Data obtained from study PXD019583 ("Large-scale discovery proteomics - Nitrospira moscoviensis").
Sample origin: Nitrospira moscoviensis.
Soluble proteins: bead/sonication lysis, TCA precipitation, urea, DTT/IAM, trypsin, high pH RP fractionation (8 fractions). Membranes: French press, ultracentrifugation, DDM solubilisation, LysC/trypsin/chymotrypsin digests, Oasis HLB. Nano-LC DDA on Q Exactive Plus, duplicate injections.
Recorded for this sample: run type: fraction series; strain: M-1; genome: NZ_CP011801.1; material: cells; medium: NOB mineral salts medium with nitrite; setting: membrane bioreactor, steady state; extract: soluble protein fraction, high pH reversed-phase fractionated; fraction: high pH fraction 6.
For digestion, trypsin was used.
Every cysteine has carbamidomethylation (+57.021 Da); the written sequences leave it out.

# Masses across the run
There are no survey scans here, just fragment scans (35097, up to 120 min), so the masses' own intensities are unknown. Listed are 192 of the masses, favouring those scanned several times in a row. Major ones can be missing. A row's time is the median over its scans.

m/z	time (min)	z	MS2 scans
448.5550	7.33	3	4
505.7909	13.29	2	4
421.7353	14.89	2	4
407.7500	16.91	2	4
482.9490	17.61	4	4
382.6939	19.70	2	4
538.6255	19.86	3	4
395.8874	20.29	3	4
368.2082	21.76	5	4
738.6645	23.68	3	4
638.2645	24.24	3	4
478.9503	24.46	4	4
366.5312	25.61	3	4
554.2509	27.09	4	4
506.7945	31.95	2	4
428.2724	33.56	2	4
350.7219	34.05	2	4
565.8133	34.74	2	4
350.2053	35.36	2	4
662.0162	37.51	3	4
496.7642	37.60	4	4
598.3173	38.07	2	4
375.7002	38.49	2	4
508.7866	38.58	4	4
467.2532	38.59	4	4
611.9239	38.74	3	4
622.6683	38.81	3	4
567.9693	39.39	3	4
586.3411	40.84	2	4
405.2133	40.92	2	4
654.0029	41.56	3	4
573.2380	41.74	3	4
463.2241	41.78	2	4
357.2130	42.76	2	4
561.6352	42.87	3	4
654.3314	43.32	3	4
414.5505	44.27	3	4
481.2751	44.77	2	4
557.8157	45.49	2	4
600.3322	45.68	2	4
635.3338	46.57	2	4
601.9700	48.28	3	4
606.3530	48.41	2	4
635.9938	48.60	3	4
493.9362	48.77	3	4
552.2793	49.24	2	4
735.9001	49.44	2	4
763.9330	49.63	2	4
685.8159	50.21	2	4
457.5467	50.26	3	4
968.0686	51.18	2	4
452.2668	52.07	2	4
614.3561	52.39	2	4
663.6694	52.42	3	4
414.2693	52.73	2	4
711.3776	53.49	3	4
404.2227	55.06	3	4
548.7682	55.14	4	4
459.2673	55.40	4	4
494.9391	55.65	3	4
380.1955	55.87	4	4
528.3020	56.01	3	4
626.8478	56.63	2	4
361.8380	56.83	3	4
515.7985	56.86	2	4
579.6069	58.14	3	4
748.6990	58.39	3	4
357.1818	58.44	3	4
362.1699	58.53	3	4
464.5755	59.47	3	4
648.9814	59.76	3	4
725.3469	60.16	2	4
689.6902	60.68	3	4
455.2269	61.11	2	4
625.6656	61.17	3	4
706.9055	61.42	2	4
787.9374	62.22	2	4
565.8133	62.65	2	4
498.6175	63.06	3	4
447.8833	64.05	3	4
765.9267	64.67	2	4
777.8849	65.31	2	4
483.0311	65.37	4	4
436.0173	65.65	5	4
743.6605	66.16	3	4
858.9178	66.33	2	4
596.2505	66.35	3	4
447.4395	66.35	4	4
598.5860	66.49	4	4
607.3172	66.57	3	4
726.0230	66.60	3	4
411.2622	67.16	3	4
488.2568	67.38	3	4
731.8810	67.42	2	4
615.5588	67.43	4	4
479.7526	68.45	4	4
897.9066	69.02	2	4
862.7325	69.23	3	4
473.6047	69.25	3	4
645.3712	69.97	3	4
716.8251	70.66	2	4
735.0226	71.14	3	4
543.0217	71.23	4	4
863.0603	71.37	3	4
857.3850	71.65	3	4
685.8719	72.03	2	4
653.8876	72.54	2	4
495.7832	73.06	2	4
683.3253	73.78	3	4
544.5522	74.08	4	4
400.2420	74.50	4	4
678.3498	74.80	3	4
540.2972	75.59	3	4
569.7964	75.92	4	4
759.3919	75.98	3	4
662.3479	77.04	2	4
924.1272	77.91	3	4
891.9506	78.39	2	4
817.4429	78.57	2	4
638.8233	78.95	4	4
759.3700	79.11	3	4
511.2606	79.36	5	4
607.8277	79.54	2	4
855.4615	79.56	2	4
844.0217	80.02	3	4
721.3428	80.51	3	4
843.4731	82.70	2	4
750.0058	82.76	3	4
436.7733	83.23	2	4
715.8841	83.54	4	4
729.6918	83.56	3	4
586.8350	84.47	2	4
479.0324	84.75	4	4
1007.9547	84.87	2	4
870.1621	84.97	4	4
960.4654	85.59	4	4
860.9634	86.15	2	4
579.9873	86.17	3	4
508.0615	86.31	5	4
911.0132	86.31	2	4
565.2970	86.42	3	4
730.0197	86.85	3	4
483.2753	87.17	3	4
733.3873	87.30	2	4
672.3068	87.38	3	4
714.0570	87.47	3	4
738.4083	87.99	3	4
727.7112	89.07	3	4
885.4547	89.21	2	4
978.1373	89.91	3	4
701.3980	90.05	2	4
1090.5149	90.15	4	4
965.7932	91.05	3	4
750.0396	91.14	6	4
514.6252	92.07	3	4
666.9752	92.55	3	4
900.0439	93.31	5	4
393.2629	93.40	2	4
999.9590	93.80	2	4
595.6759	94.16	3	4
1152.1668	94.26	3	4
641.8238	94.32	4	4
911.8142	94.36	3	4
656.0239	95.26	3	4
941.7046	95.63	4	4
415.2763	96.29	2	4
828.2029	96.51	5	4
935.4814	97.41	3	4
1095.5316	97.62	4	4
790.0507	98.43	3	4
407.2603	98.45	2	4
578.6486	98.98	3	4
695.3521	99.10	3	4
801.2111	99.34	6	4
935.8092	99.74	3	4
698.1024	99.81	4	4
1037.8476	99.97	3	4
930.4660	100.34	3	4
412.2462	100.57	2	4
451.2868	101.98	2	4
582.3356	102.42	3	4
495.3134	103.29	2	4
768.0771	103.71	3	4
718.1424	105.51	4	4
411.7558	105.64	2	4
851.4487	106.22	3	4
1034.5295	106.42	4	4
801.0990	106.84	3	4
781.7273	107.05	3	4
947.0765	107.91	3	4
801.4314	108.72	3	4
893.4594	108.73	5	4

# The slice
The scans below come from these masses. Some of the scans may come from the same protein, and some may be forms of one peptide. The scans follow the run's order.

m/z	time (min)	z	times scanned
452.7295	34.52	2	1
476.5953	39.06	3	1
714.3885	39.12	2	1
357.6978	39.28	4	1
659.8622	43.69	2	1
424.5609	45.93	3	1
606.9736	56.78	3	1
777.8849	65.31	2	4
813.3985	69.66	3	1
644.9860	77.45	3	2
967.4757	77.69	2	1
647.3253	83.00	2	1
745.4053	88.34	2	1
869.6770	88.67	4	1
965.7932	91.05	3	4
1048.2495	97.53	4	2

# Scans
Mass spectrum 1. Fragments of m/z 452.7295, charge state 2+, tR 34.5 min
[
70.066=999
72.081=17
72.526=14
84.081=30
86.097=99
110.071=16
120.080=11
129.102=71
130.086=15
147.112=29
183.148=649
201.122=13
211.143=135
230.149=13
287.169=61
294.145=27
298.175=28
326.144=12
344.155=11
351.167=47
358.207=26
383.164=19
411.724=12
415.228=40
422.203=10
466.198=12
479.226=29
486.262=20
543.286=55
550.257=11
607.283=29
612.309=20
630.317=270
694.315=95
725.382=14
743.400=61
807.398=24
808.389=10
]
Fragment assignments: 70.066 P immonium; 84.081 K-17 immonium; 86.097 L/I immonium; 129.102 y1-18; 130.086 y1-17; 147.112 y1; 183.148 a2; 201.122 internal LS; 211.143 b2; 230.149 y2-64; 287.169 y3-64; 294.145 y2; 298.175 b3; 351.167 y3; 358.207 y4-64; 415.228 y5-64; 422.203 y4; 479.226 y5; 486.262 y6-64; 543.286 y7-64; 550.257 y6; 607.283 y7; 630.317 y8-64; 694.315 y8; 743.400 y9-64; 807.398 y9
Sequence: PLSGAGAGM(+15.99)K (99%)
Source protein: Plastocyanin-like domain-containing protein (NITMOv2_3660, A0A0K2GHG0)

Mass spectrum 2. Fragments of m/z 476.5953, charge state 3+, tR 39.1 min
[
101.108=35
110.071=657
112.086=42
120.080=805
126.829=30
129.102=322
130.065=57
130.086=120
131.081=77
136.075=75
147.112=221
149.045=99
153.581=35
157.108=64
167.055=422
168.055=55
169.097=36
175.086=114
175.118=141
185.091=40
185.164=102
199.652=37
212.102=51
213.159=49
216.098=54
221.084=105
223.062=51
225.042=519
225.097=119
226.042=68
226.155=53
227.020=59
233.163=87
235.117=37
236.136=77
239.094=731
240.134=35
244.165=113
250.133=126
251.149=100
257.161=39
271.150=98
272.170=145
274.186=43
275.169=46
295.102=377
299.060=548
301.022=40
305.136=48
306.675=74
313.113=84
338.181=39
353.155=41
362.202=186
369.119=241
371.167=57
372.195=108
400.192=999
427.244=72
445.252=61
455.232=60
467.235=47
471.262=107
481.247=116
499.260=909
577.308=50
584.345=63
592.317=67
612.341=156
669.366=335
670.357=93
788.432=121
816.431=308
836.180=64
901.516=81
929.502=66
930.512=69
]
Fragment assignments: 101.108 K immonium; 110.071 H immonium; 112.086 R-17 immonium; 120.080 F immonium; 129.102 y1-18; 130.086 y1-17; 147.112 y1; 185.164 internal VL-28; 213.159 internal VL; 216.098 internal SQ; 225.097 internal HS; 250.133 b4^2+; 251.149 internal LH; 257.161 y2-18; 271.150 b2; 275.169 y2; 306.675 b5^2+; 338.181 internal LHS; 353.155 internal HSQ; 362.202 y3; 372.195 a3; 400.192 b3; 471.262 a4; 481.247 b4-18; 499.260 b4; 577.308 b10^2+; 584.345 a5; 612.341 b5; 669.366 b6; 788.432 a7; 816.431 b7
Sequence: RNEVLGFLHSQK (99%)
Source protein: Methionine--tRNA ligase (metG, A0A0K2GGT8)

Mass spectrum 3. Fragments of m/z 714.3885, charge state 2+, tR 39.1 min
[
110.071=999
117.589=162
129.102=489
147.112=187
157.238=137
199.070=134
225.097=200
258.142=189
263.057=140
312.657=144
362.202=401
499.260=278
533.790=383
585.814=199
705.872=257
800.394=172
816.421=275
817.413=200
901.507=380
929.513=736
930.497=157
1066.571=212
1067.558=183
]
The same neutral mass as scan 2, at another charge and at about the same time. Shared peaks include scan 2's b4, y1 and y3.
Fragment assignments: 110.071 H immonium; 129.102 y1-18; 147.112 y1; 225.097 internal HS; 258.142 y2-17; 362.202 y3; 499.260 b4; 533.790 b9^2+; 705.872 p-17^2+; 929.513 b8; 1066.571 b9
Sequence: RNEVLGFLHSQK (90%)
Source protein: Methionine--tRNA ligase (metG, A0A0K2GGT8)

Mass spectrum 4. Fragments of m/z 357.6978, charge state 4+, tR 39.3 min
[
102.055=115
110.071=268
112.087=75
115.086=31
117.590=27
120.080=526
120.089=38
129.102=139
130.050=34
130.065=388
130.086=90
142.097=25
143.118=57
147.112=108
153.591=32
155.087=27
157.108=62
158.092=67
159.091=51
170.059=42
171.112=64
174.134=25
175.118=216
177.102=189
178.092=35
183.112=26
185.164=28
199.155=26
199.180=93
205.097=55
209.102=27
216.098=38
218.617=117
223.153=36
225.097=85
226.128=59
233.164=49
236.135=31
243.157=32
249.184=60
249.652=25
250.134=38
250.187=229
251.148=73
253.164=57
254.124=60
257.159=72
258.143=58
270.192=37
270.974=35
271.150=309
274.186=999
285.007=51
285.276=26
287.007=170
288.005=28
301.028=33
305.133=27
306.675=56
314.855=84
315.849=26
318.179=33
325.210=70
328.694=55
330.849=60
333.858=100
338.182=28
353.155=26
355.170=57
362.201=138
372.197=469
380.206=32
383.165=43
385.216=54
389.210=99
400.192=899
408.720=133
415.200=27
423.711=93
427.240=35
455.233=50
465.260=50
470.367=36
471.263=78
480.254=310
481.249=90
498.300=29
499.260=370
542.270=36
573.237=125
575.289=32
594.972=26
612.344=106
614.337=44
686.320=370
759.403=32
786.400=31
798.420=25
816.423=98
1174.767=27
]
The same neutral mass as scan 3, at another charge and at about the same time. Recurring here: scan 3's b4, y1 and y3.
Fragment assignments: 102.055 E immonium; 110.071 H immonium; 112.087 R-17 immonium; 120.080 F immonium; 129.102 y1-18; 130.086 y1-17; 147.112 y1; 243.157 a2; 250.134 b4^2+; 254.124 b2-17; 257.159 y2-18; 258.143 y2-17; 271.150 b2; 306.675 b5^2+; 318.179 internal LGF; 338.182 internal LHS; 353.155 internal HSQ; 362.201 y3; 372.197 a3; 380.206 y6^2+; 383.165 b3-17; 400.192 b3; 408.720 b7^2+; 465.260 b8^2+; 471.263 a4; 481.249 b4-18; 499.260 b4; 612.344 b5; 759.403 y6; 798.420 b7-18; 816.423 b7
Sequence: RNEVLGFLHSQK (99%)
Source protein: Methionine--tRNA ligase (metG, A0A0K2GGT8)

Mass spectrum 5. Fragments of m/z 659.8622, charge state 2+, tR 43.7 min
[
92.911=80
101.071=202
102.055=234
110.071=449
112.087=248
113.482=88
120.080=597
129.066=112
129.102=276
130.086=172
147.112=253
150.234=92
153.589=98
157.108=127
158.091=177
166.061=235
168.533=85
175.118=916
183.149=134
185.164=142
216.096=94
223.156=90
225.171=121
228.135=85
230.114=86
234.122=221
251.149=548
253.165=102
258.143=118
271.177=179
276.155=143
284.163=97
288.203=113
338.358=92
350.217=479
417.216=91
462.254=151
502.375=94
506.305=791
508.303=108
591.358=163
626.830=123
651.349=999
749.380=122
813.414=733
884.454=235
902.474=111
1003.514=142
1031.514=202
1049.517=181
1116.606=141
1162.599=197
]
Fragment assignments: 112.087 R-17 immonium; 120.080 F immonium; 157.108 y1-18; 158.091 y1-17; 175.118 y1; 253.165 b2-17; 271.177 y2-17; 284.163 b5-17^2+; 288.203 y2; 506.305 y4; 651.349 p-17^2+; 813.414 b7; 884.454 b8; 1031.514 b9; 1049.517 y9; 1162.599 y10
Sequence: RLNISNDAFIR (99%)
Source protein: Methionine--tRNA ligase (metG, A0A0K2GGT8)

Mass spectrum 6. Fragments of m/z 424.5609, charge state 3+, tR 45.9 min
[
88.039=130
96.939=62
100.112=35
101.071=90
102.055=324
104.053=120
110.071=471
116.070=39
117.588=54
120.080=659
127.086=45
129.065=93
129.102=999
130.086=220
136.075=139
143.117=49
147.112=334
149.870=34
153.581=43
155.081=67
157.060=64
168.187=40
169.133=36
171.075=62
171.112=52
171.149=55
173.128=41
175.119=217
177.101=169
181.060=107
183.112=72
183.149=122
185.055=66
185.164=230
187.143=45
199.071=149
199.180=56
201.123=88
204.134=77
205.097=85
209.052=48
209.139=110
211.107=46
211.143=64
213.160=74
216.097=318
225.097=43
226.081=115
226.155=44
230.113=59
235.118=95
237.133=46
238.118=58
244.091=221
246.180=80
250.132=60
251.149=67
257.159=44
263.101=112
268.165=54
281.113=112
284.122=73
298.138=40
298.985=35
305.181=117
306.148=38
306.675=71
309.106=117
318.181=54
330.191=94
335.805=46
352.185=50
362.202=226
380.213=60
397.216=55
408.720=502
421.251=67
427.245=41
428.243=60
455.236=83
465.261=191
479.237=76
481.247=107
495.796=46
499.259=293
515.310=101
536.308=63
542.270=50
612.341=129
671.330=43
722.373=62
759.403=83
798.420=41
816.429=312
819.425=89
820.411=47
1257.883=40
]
Relative to scan 4, this peptide measures about 156.10 Da lighter. Shared peaks include scan 4's y1, y3, y6 and y6^2+. Moved by the same mass: scan 4's b3 to 244.091 (b2 here).
Fragment assignments: 101.071 Q immonium; 102.055 E immonium; 110.071 H immonium; 120.080 F immonium; 129.102 y1-18; 130.086 y1-17; 147.112 y1; 216.097 a2; 226.081 b2-18; 244.091 b2; 250.132 y4^2+; 257.159 y2-18; 306.675 y5^2+; 318.181 internal LGF; 362.202 y3; 380.213 y6^2+; 408.720 y7^2+; 455.236 internal GFLH; 465.261 y8^2+; 481.247 y4-18; 499.259 y4; 612.341 y5; 759.403 y6; 798.420 y7-18; 816.429 y7
Sequence: NEVLGFLHSQK (99%)
Source protein: Methionine--tRNA ligase (metG, A0A0K2GGT8)

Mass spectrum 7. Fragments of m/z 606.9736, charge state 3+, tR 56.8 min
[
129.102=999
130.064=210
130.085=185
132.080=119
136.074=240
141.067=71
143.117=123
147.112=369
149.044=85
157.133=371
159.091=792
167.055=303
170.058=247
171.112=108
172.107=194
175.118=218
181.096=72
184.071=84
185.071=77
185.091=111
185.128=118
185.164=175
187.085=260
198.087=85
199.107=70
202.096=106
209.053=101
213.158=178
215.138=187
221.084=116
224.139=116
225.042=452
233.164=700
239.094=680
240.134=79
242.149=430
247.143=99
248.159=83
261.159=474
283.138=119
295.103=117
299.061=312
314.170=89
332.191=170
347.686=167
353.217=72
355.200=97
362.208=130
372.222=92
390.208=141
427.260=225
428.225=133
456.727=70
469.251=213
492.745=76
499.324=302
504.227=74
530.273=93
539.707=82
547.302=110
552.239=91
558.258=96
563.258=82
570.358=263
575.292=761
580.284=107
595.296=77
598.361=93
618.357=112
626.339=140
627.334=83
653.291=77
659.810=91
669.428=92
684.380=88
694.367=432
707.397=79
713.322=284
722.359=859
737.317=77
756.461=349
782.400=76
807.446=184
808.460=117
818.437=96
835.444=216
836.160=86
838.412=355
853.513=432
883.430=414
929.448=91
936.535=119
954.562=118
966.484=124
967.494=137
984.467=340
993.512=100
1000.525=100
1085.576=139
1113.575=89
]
Fragment assignments: 129.102 y1-18; 130.085 y1-17; 147.112 y1; 332.191 y3; 362.208 internal FLT; 428.225 b4; 469.251 y4; 492.745 y9^2+; 575.292 b5; 580.284 y5-18; 694.367 a6; 713.322 y6; 722.359 b6; 807.446 a7; 835.444 b7; 883.430 y8; 984.467 y9; 993.512 b9
Sequence: GRDVFFLTGLDEHGQK (99%)
Source protein: Methionine--tRNA ligase (metG, A0A0K2GGT8)

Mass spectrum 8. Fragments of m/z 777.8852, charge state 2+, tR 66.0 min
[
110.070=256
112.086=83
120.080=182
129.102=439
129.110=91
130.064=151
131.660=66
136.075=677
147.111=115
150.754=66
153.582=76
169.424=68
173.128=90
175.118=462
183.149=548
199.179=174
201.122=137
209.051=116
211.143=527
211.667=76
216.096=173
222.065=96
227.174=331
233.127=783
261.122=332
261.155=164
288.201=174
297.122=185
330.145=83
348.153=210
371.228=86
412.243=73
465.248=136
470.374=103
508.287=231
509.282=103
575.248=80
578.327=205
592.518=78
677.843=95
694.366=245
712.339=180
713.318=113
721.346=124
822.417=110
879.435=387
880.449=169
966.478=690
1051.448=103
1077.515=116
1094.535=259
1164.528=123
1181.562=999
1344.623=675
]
Fragment assignments: 112.086 R-17 immonium; 136.075 Y immonium; 175.118 y1; 183.149 a2; 211.143 b2; 216.096 internal SQ; 233.127 internal PY-28; 261.122 internal PY; 288.201 y2; 330.145 internal PYS-18; 348.153 internal PYS; 508.287 y4; 694.366 y5; 712.339 y12-18^2+; 721.346 y12^2+; 822.417 y6; 879.435 y7; 966.478 y8; 1077.515 y9-17; 1094.535 y9; 1164.528 y10-17; 1181.562 y10; 1344.623 y11
Sequence: LPYSQSGQWGYLR (99%)
Source protein: Plastocyanin-like domain-containing protein (NITMOv2_3660, A0A0K2GHG0)

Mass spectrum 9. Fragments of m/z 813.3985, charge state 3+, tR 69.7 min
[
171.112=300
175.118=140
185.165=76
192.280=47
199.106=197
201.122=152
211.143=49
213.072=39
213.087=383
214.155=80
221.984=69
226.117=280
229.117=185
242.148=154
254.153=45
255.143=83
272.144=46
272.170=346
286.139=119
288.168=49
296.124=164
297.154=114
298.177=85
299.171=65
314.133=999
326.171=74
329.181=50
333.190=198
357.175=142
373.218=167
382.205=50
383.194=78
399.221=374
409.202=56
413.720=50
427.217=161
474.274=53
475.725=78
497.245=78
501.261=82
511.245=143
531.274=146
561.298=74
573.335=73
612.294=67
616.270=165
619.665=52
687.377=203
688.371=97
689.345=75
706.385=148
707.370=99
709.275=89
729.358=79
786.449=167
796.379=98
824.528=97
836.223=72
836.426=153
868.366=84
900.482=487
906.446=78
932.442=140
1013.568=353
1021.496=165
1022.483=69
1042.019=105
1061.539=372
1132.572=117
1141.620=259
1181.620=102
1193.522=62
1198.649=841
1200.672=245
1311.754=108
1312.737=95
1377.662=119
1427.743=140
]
Fragment assignments: 214.155 a3; 242.148 b3; 272.144 y4-18^2+; 329.181 a4; 333.190 y2; 357.175 b4; 531.274 y8^2+; 561.298 y4; 687.377 y11^2+; 689.345 y5; 836.426 y6; 1061.539 y8; 1132.572 y9; 1193.522 b11; 1377.662 b13
Sequence: AGIDPQAHCDKLAPQFQDLWK (90%)
Source protein: Methionine--tRNA ligase (metG, A0A0K2GGT8)
Likely interfering peptide: TPDIGQLNVNSLTPR (2+), giving 175.118 y1; 199.106 b2; 272.170 y2; 314.133 b3; 373.218 y3; 427.217 b4; 573.335 y5; 612.294 b6; 900.482 y8; 1013.568 y9; 1141.620 y10; 1198.649 y11

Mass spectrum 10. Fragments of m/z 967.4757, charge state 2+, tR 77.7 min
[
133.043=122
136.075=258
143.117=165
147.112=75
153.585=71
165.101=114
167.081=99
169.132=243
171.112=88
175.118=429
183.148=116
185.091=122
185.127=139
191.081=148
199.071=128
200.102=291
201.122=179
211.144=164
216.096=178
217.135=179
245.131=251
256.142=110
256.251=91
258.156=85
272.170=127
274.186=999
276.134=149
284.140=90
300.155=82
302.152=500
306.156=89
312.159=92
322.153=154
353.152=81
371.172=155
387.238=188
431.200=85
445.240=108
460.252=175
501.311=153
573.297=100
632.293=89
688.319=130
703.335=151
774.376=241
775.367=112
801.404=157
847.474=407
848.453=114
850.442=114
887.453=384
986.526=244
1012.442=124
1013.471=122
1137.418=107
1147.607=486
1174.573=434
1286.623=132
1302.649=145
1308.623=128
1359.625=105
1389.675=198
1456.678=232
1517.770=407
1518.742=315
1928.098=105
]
Fragment assignments: 143.117 internal GI-28; 171.112 internal GI; 175.118 y1; 185.127 internal LA; 200.102 internal AAG; 216.096 internal SQ; 217.135 a2; 245.131 b2; 274.186 y2; 284.140 b3-18; 300.155 internal GIE; 302.152 b3; 460.252 y4; 632.293 y6; 703.335 y7; 774.376 y8; 887.453 y9; 986.526 y10; 1174.573 y12; 1302.649 y13; 1389.675 y14; 1456.678 b15-17; 1518.742 y15
Sequence: LMGIESQGMVLAAGDADVR selected as M+1 (99%)
Source protein: Methionine--tRNA ligase (metG, A0A0K2GGT8)

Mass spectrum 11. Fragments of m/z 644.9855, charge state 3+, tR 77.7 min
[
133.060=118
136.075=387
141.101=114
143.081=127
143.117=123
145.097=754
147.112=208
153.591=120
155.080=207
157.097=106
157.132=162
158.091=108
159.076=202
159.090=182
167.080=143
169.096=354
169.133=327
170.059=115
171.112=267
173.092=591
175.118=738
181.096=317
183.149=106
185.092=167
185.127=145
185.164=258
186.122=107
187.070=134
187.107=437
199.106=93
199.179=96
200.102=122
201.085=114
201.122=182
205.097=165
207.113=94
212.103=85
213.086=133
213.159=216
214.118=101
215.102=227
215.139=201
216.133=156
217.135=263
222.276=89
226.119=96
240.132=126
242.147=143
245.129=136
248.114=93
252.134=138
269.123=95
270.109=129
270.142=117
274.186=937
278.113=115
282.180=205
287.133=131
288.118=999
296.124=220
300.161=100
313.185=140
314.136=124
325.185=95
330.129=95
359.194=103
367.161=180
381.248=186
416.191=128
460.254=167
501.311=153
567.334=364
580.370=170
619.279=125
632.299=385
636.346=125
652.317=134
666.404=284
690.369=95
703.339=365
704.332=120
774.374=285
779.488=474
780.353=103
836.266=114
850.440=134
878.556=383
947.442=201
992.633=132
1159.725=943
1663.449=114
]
Fragment assignments: 158.091 y1-17; 175.118 y1; 217.135 a2; 245.129 b2; 274.186 y2; 460.254 y4; 632.299 y6; 703.339 y7; 774.374 y8; 947.442 b9
Sequence: LMGIESQGMVLAAGDADVR (90%)
Source protein: Methionine--tRNA ligase (metG, A0A0K2GGT8)
Likely interfering peptide: TADVDPTAPALVIVGHVVR (3+), giving 173.092 b2; 288.118 b3; 567.334 y5; 666.404 y6; 779.488 y7; 878.556 y8; 1159.725 y11

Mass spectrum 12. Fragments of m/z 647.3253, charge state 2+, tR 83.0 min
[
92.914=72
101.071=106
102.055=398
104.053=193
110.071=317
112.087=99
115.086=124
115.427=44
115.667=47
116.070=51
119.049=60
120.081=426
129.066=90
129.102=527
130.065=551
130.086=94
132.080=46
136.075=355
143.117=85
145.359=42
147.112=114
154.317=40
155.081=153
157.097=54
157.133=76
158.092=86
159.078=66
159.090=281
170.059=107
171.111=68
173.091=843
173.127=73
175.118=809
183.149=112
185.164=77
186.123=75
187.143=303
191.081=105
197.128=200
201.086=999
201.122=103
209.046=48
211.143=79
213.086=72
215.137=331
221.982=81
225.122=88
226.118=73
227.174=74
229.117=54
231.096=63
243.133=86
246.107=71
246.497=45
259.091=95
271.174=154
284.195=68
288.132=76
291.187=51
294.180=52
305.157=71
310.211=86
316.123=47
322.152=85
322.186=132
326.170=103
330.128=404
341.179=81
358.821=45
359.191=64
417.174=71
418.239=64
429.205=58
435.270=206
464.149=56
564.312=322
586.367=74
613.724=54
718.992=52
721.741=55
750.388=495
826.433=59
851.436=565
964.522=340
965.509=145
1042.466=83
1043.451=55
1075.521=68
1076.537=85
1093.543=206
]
Fragment assignments: 102.055 E immonium; 112.087 R-17 immonium; 120.081 F immonium; 158.092 y1-17; 159.090 W immonium; 173.091 a2; 175.118 y1; 187.143 internal LT-28; 197.128 internal LT-18; 201.086 b2; 215.137 internal LT; 225.122 internal EL-18; 231.096 internal EE-28; 243.133 internal EL; 259.091 internal EE; 288.132 internal TW; 305.157 y2-17; 322.186 y2; 330.128 b3; 417.174 internal TWE; 418.239 y3-17; 435.270 y3; 564.312 y4; 750.388 y5; 851.436 y6; 964.522 y7; 1076.537 y8-17
Sequence: AEELTWEIFR (99%)
Source protein: Phosphomethylpyrimidine synthase (thiC, A0A0K2G9W3)

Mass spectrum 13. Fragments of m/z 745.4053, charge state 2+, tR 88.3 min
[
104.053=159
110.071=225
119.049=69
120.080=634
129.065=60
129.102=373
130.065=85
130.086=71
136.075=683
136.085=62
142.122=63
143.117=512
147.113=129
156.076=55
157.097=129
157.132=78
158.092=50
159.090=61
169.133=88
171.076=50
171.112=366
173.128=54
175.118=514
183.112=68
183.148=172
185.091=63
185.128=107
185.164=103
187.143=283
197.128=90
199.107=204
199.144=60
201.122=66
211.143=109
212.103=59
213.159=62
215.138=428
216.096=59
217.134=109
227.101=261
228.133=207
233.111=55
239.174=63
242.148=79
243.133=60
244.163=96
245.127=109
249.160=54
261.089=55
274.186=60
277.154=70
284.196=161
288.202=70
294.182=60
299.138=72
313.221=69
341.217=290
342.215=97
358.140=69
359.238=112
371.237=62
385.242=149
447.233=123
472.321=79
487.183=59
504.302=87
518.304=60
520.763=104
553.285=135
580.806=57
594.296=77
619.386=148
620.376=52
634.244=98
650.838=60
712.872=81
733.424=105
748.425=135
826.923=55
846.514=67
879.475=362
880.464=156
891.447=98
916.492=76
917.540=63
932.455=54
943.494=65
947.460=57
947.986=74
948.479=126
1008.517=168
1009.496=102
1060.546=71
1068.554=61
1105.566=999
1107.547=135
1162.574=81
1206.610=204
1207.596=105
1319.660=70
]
Fragment assignments: 104.053 M immonium; 120.080 F immonium; 143.117 a2; 158.092 y1-17; 171.112 b2; 175.118 y1; 284.196 b3; 288.202 y2; 342.215 y3-17; 358.140 internal PEM; 359.238 y3; 385.242 b4; 472.321 y4; 487.183 internal PEME; 553.285 y9^2+; 619.386 y5; 748.425 y6; 879.475 y7; 1008.517 y8; 1105.566 y9; 1206.610 y10
Sequence: GIITPEMEFIAIR (99%)
Source protein: Phosphomethylpyrimidine synthase (thiC, A0A0K2G9W3)

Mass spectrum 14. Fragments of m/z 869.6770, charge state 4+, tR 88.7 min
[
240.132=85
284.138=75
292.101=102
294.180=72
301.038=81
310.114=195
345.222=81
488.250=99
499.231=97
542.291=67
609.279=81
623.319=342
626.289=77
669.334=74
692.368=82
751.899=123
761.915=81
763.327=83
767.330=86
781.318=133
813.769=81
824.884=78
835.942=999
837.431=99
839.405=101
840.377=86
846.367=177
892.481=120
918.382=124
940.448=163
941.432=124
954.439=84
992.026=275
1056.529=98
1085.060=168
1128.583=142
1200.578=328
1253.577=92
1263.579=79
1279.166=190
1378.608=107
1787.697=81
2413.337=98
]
Fragment assignments: 240.132 internal PAA; 292.101 b3-18; 310.114 b3; 345.222 y3; 751.899 y13^2+; 781.318 b9; 835.942 y15^2+; 846.367 b18^2+; 892.481 y16^2+; 918.382 b10; 992.026 y19^2+; 1085.060 y20^2+; 1128.583 y21^2+; 1200.578 y10-17; 1279.166 y24^2+
Sequence: N(+0.98)GHGGGTAQHPGFSWGAAIPAAITPEFVRDEVAR selected as M+1 (90%)
Source protein: Phosphomethylpyrimidine synthase (thiC, A0A0K2G9W3)

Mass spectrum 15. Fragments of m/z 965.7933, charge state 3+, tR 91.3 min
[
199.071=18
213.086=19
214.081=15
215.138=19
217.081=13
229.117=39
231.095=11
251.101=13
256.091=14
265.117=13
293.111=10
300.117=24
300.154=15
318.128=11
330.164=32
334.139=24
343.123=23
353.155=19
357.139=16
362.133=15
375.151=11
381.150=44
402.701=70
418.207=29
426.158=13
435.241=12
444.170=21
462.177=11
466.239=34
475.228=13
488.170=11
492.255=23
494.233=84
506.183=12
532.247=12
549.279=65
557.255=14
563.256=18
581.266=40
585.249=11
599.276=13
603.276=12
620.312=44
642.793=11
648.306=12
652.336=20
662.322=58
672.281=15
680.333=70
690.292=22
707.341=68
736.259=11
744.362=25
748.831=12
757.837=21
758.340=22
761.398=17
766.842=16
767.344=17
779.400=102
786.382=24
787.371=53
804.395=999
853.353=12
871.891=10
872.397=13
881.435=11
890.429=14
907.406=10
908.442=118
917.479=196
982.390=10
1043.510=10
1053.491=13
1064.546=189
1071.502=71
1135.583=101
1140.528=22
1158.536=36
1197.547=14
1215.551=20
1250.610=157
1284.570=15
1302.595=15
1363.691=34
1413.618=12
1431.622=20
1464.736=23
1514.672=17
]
Fragment assignments: 199.071 internal SE-18; 213.086 internal ET-18; 215.138 internal TL; 217.081 internal SE; 229.117 internal VE; 231.095 internal ET; 251.101 internal YS; 265.117 internal EY-28; 293.111 internal EY; 300.117 internal SET-18; 300.154 internal LDA; 318.128 internal SET; 330.164 internal TLD; 334.139 internal DAF; 353.155 a4; 375.151 internal GSET; 381.150 b4; 402.701 y8^2+; 418.207 y3-17; 466.239 a5; 475.228 y4-17; 492.255 y4; 494.233 b5; 532.247 y5-17; 549.279 y5; 563.256 b6-18; 581.266 b6; 599.276 b12-18^2+; 620.312 y6; 642.793 b13-18^2+; 652.336 a7; 662.322 b7-18; 680.333 b7; 707.341 y7; 757.837 b15-18^2+; 758.340 b15-18^2+ iso1; 766.842 b15^2+; 767.344 b15^2+ iso1; 779.400 b8; 786.382 y8-18; 787.371 y8-17; 804.395 y8; 871.891 b17-18^2+; 872.397 b17-18^2+ iso1; 890.429 b9-18; 907.406 b18-18^2+; 908.442 b9; 917.479 y9; 1043.510 a10; 1053.491 b10-18; 1064.546 y10; 1071.502 b10; 1135.583 y11; 1140.528 b11-18; 1158.536 b11; 1197.547 b12-18; 1215.551 b12; 1250.610 y12; 1284.570 b13-18; 1302.595 b13; 1363.691 y13; 1413.618 b14-18; 1431.622 b14; 1464.736 y14; 1514.672 b15-18
Sequence: GADHISVVEYSGSETLDAFIPSAGGPYR (99%)
Source protein: Plastocyanin-like domain-containing protein (NITMOv2_3660, A0A0K2GHG0)

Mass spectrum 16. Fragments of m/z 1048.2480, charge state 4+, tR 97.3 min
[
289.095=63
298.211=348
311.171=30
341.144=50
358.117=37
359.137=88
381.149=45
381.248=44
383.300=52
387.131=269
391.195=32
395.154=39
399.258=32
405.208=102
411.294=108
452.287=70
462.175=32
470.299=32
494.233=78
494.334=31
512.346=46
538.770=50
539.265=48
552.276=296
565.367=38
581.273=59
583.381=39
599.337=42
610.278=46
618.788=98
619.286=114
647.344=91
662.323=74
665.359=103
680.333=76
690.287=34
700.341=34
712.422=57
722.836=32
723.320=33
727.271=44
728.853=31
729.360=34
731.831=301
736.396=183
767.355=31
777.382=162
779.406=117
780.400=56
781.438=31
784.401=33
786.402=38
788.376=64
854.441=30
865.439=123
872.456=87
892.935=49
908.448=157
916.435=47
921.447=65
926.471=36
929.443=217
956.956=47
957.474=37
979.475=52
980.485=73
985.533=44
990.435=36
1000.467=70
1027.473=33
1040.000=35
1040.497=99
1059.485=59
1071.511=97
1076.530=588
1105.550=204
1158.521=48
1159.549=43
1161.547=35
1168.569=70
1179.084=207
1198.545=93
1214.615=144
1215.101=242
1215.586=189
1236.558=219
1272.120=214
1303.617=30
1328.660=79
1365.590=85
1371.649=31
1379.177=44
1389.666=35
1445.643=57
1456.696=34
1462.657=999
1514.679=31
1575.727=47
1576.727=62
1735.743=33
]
Fragment assignments: 381.149 b4; 395.154 internal YSGS; 399.258 internal ISVV; 494.233 b5; 581.273 b6; 662.323 b7-18; 680.333 b7; 779.406 b8; 786.402 y21^3+; 892.935 y15^2+; 908.448 b9; 916.435 b18^2+; 921.447 y16^2+; 929.443 y7; 956.956 y17^2+; 1000.467 y18^2+; 1040.000 y19-18^2+; 1040.497 y19-17^2+; 1071.511 b10; 1105.550 y20^2+; 1158.521 b11; 1179.084 y21^2+; 1198.545 y10; 1214.615 y22^2+; 1215.586 b12; 1272.120 y23^2+; 1328.660 y24^2+; 1379.177 y25^2+; 1514.679 b15-18
Sequence: GADHISVVEYSGSETLDAFIPSAGGPYRLPGDYVYSNQR selected as M+2 (99%)
Source protein: Plastocyanin-like domain-containing protein (NITMOv2_3660, A0A0K2GHG0)

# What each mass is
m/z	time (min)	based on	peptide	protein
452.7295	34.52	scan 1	PLSGAGAGM(+15.99)K	Plastocyanin-like domain-containing protein (A0A0K2GHG0)
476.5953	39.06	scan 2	RNEVLGFLHSQK	metG
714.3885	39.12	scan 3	RNEVLGFLHSQK	metG
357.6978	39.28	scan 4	RNEVLGFLHSQK	metG
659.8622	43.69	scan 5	RLNISNDAFIR	metG
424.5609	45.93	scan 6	NEVLGFLHSQK	metG
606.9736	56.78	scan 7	GRDVFFLTGLDEHGQK	metG
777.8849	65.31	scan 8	LPYSQSGQWGYLR	Plastocyanin-like domain-containing protein (A0A0K2GHG0)
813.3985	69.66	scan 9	AGIDPQAHCDKLAPQFQDLWK	metG
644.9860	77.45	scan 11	LMGIESQGMVLAAGDADVR	metG
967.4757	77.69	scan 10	LMGIESQGMVLAAGDADVR selected as M+1	metG
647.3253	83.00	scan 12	AEELTWEIFR	thiC
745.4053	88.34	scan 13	GIITPEMEFIAIR	thiC
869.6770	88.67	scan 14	N(+0.98)GHGGGTAQHPGFSWGAAIPAAITPEFVRDEVAR selected as M+1	thiC
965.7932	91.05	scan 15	GADHISVVEYSGSETLDAFIPSAGGPYR	Plastocyanin-like domain-containing protein (A0A0K2GHG0)
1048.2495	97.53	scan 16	GADHISVVEYSGSETLDAFIPSAGGPYRLPGDYVYSNQR selected as M+2	Plastocyanin-like domain-containing protein (A0A0K2GHG0)

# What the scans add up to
- Scans 1, 8, 15 and 16: 4 peptides of Plastocyanin-like domain-containing protein (NITMOv2_3660, A0A0K2GHG0). These scans cover residues 1527-1578 and 1589-1598 of its 1614 residues.
- Scans 2, 3, 4, 5, 6, 7, 9, 10 and 11: 6 peptides of Methionine--tRNA ligase (metG, A0A0K2GGT8). These scans cover residues 42-57, 65-96, 189-200 and 628-646 of its 662 residues.
- Scans 12, 13 and 14: 3 peptides of Phosphomethylpyrimidine synthase (thiC, A0A0K2G9W3). These scans cover residues 152-164, 179-212 and 310-319 of its 635 residues.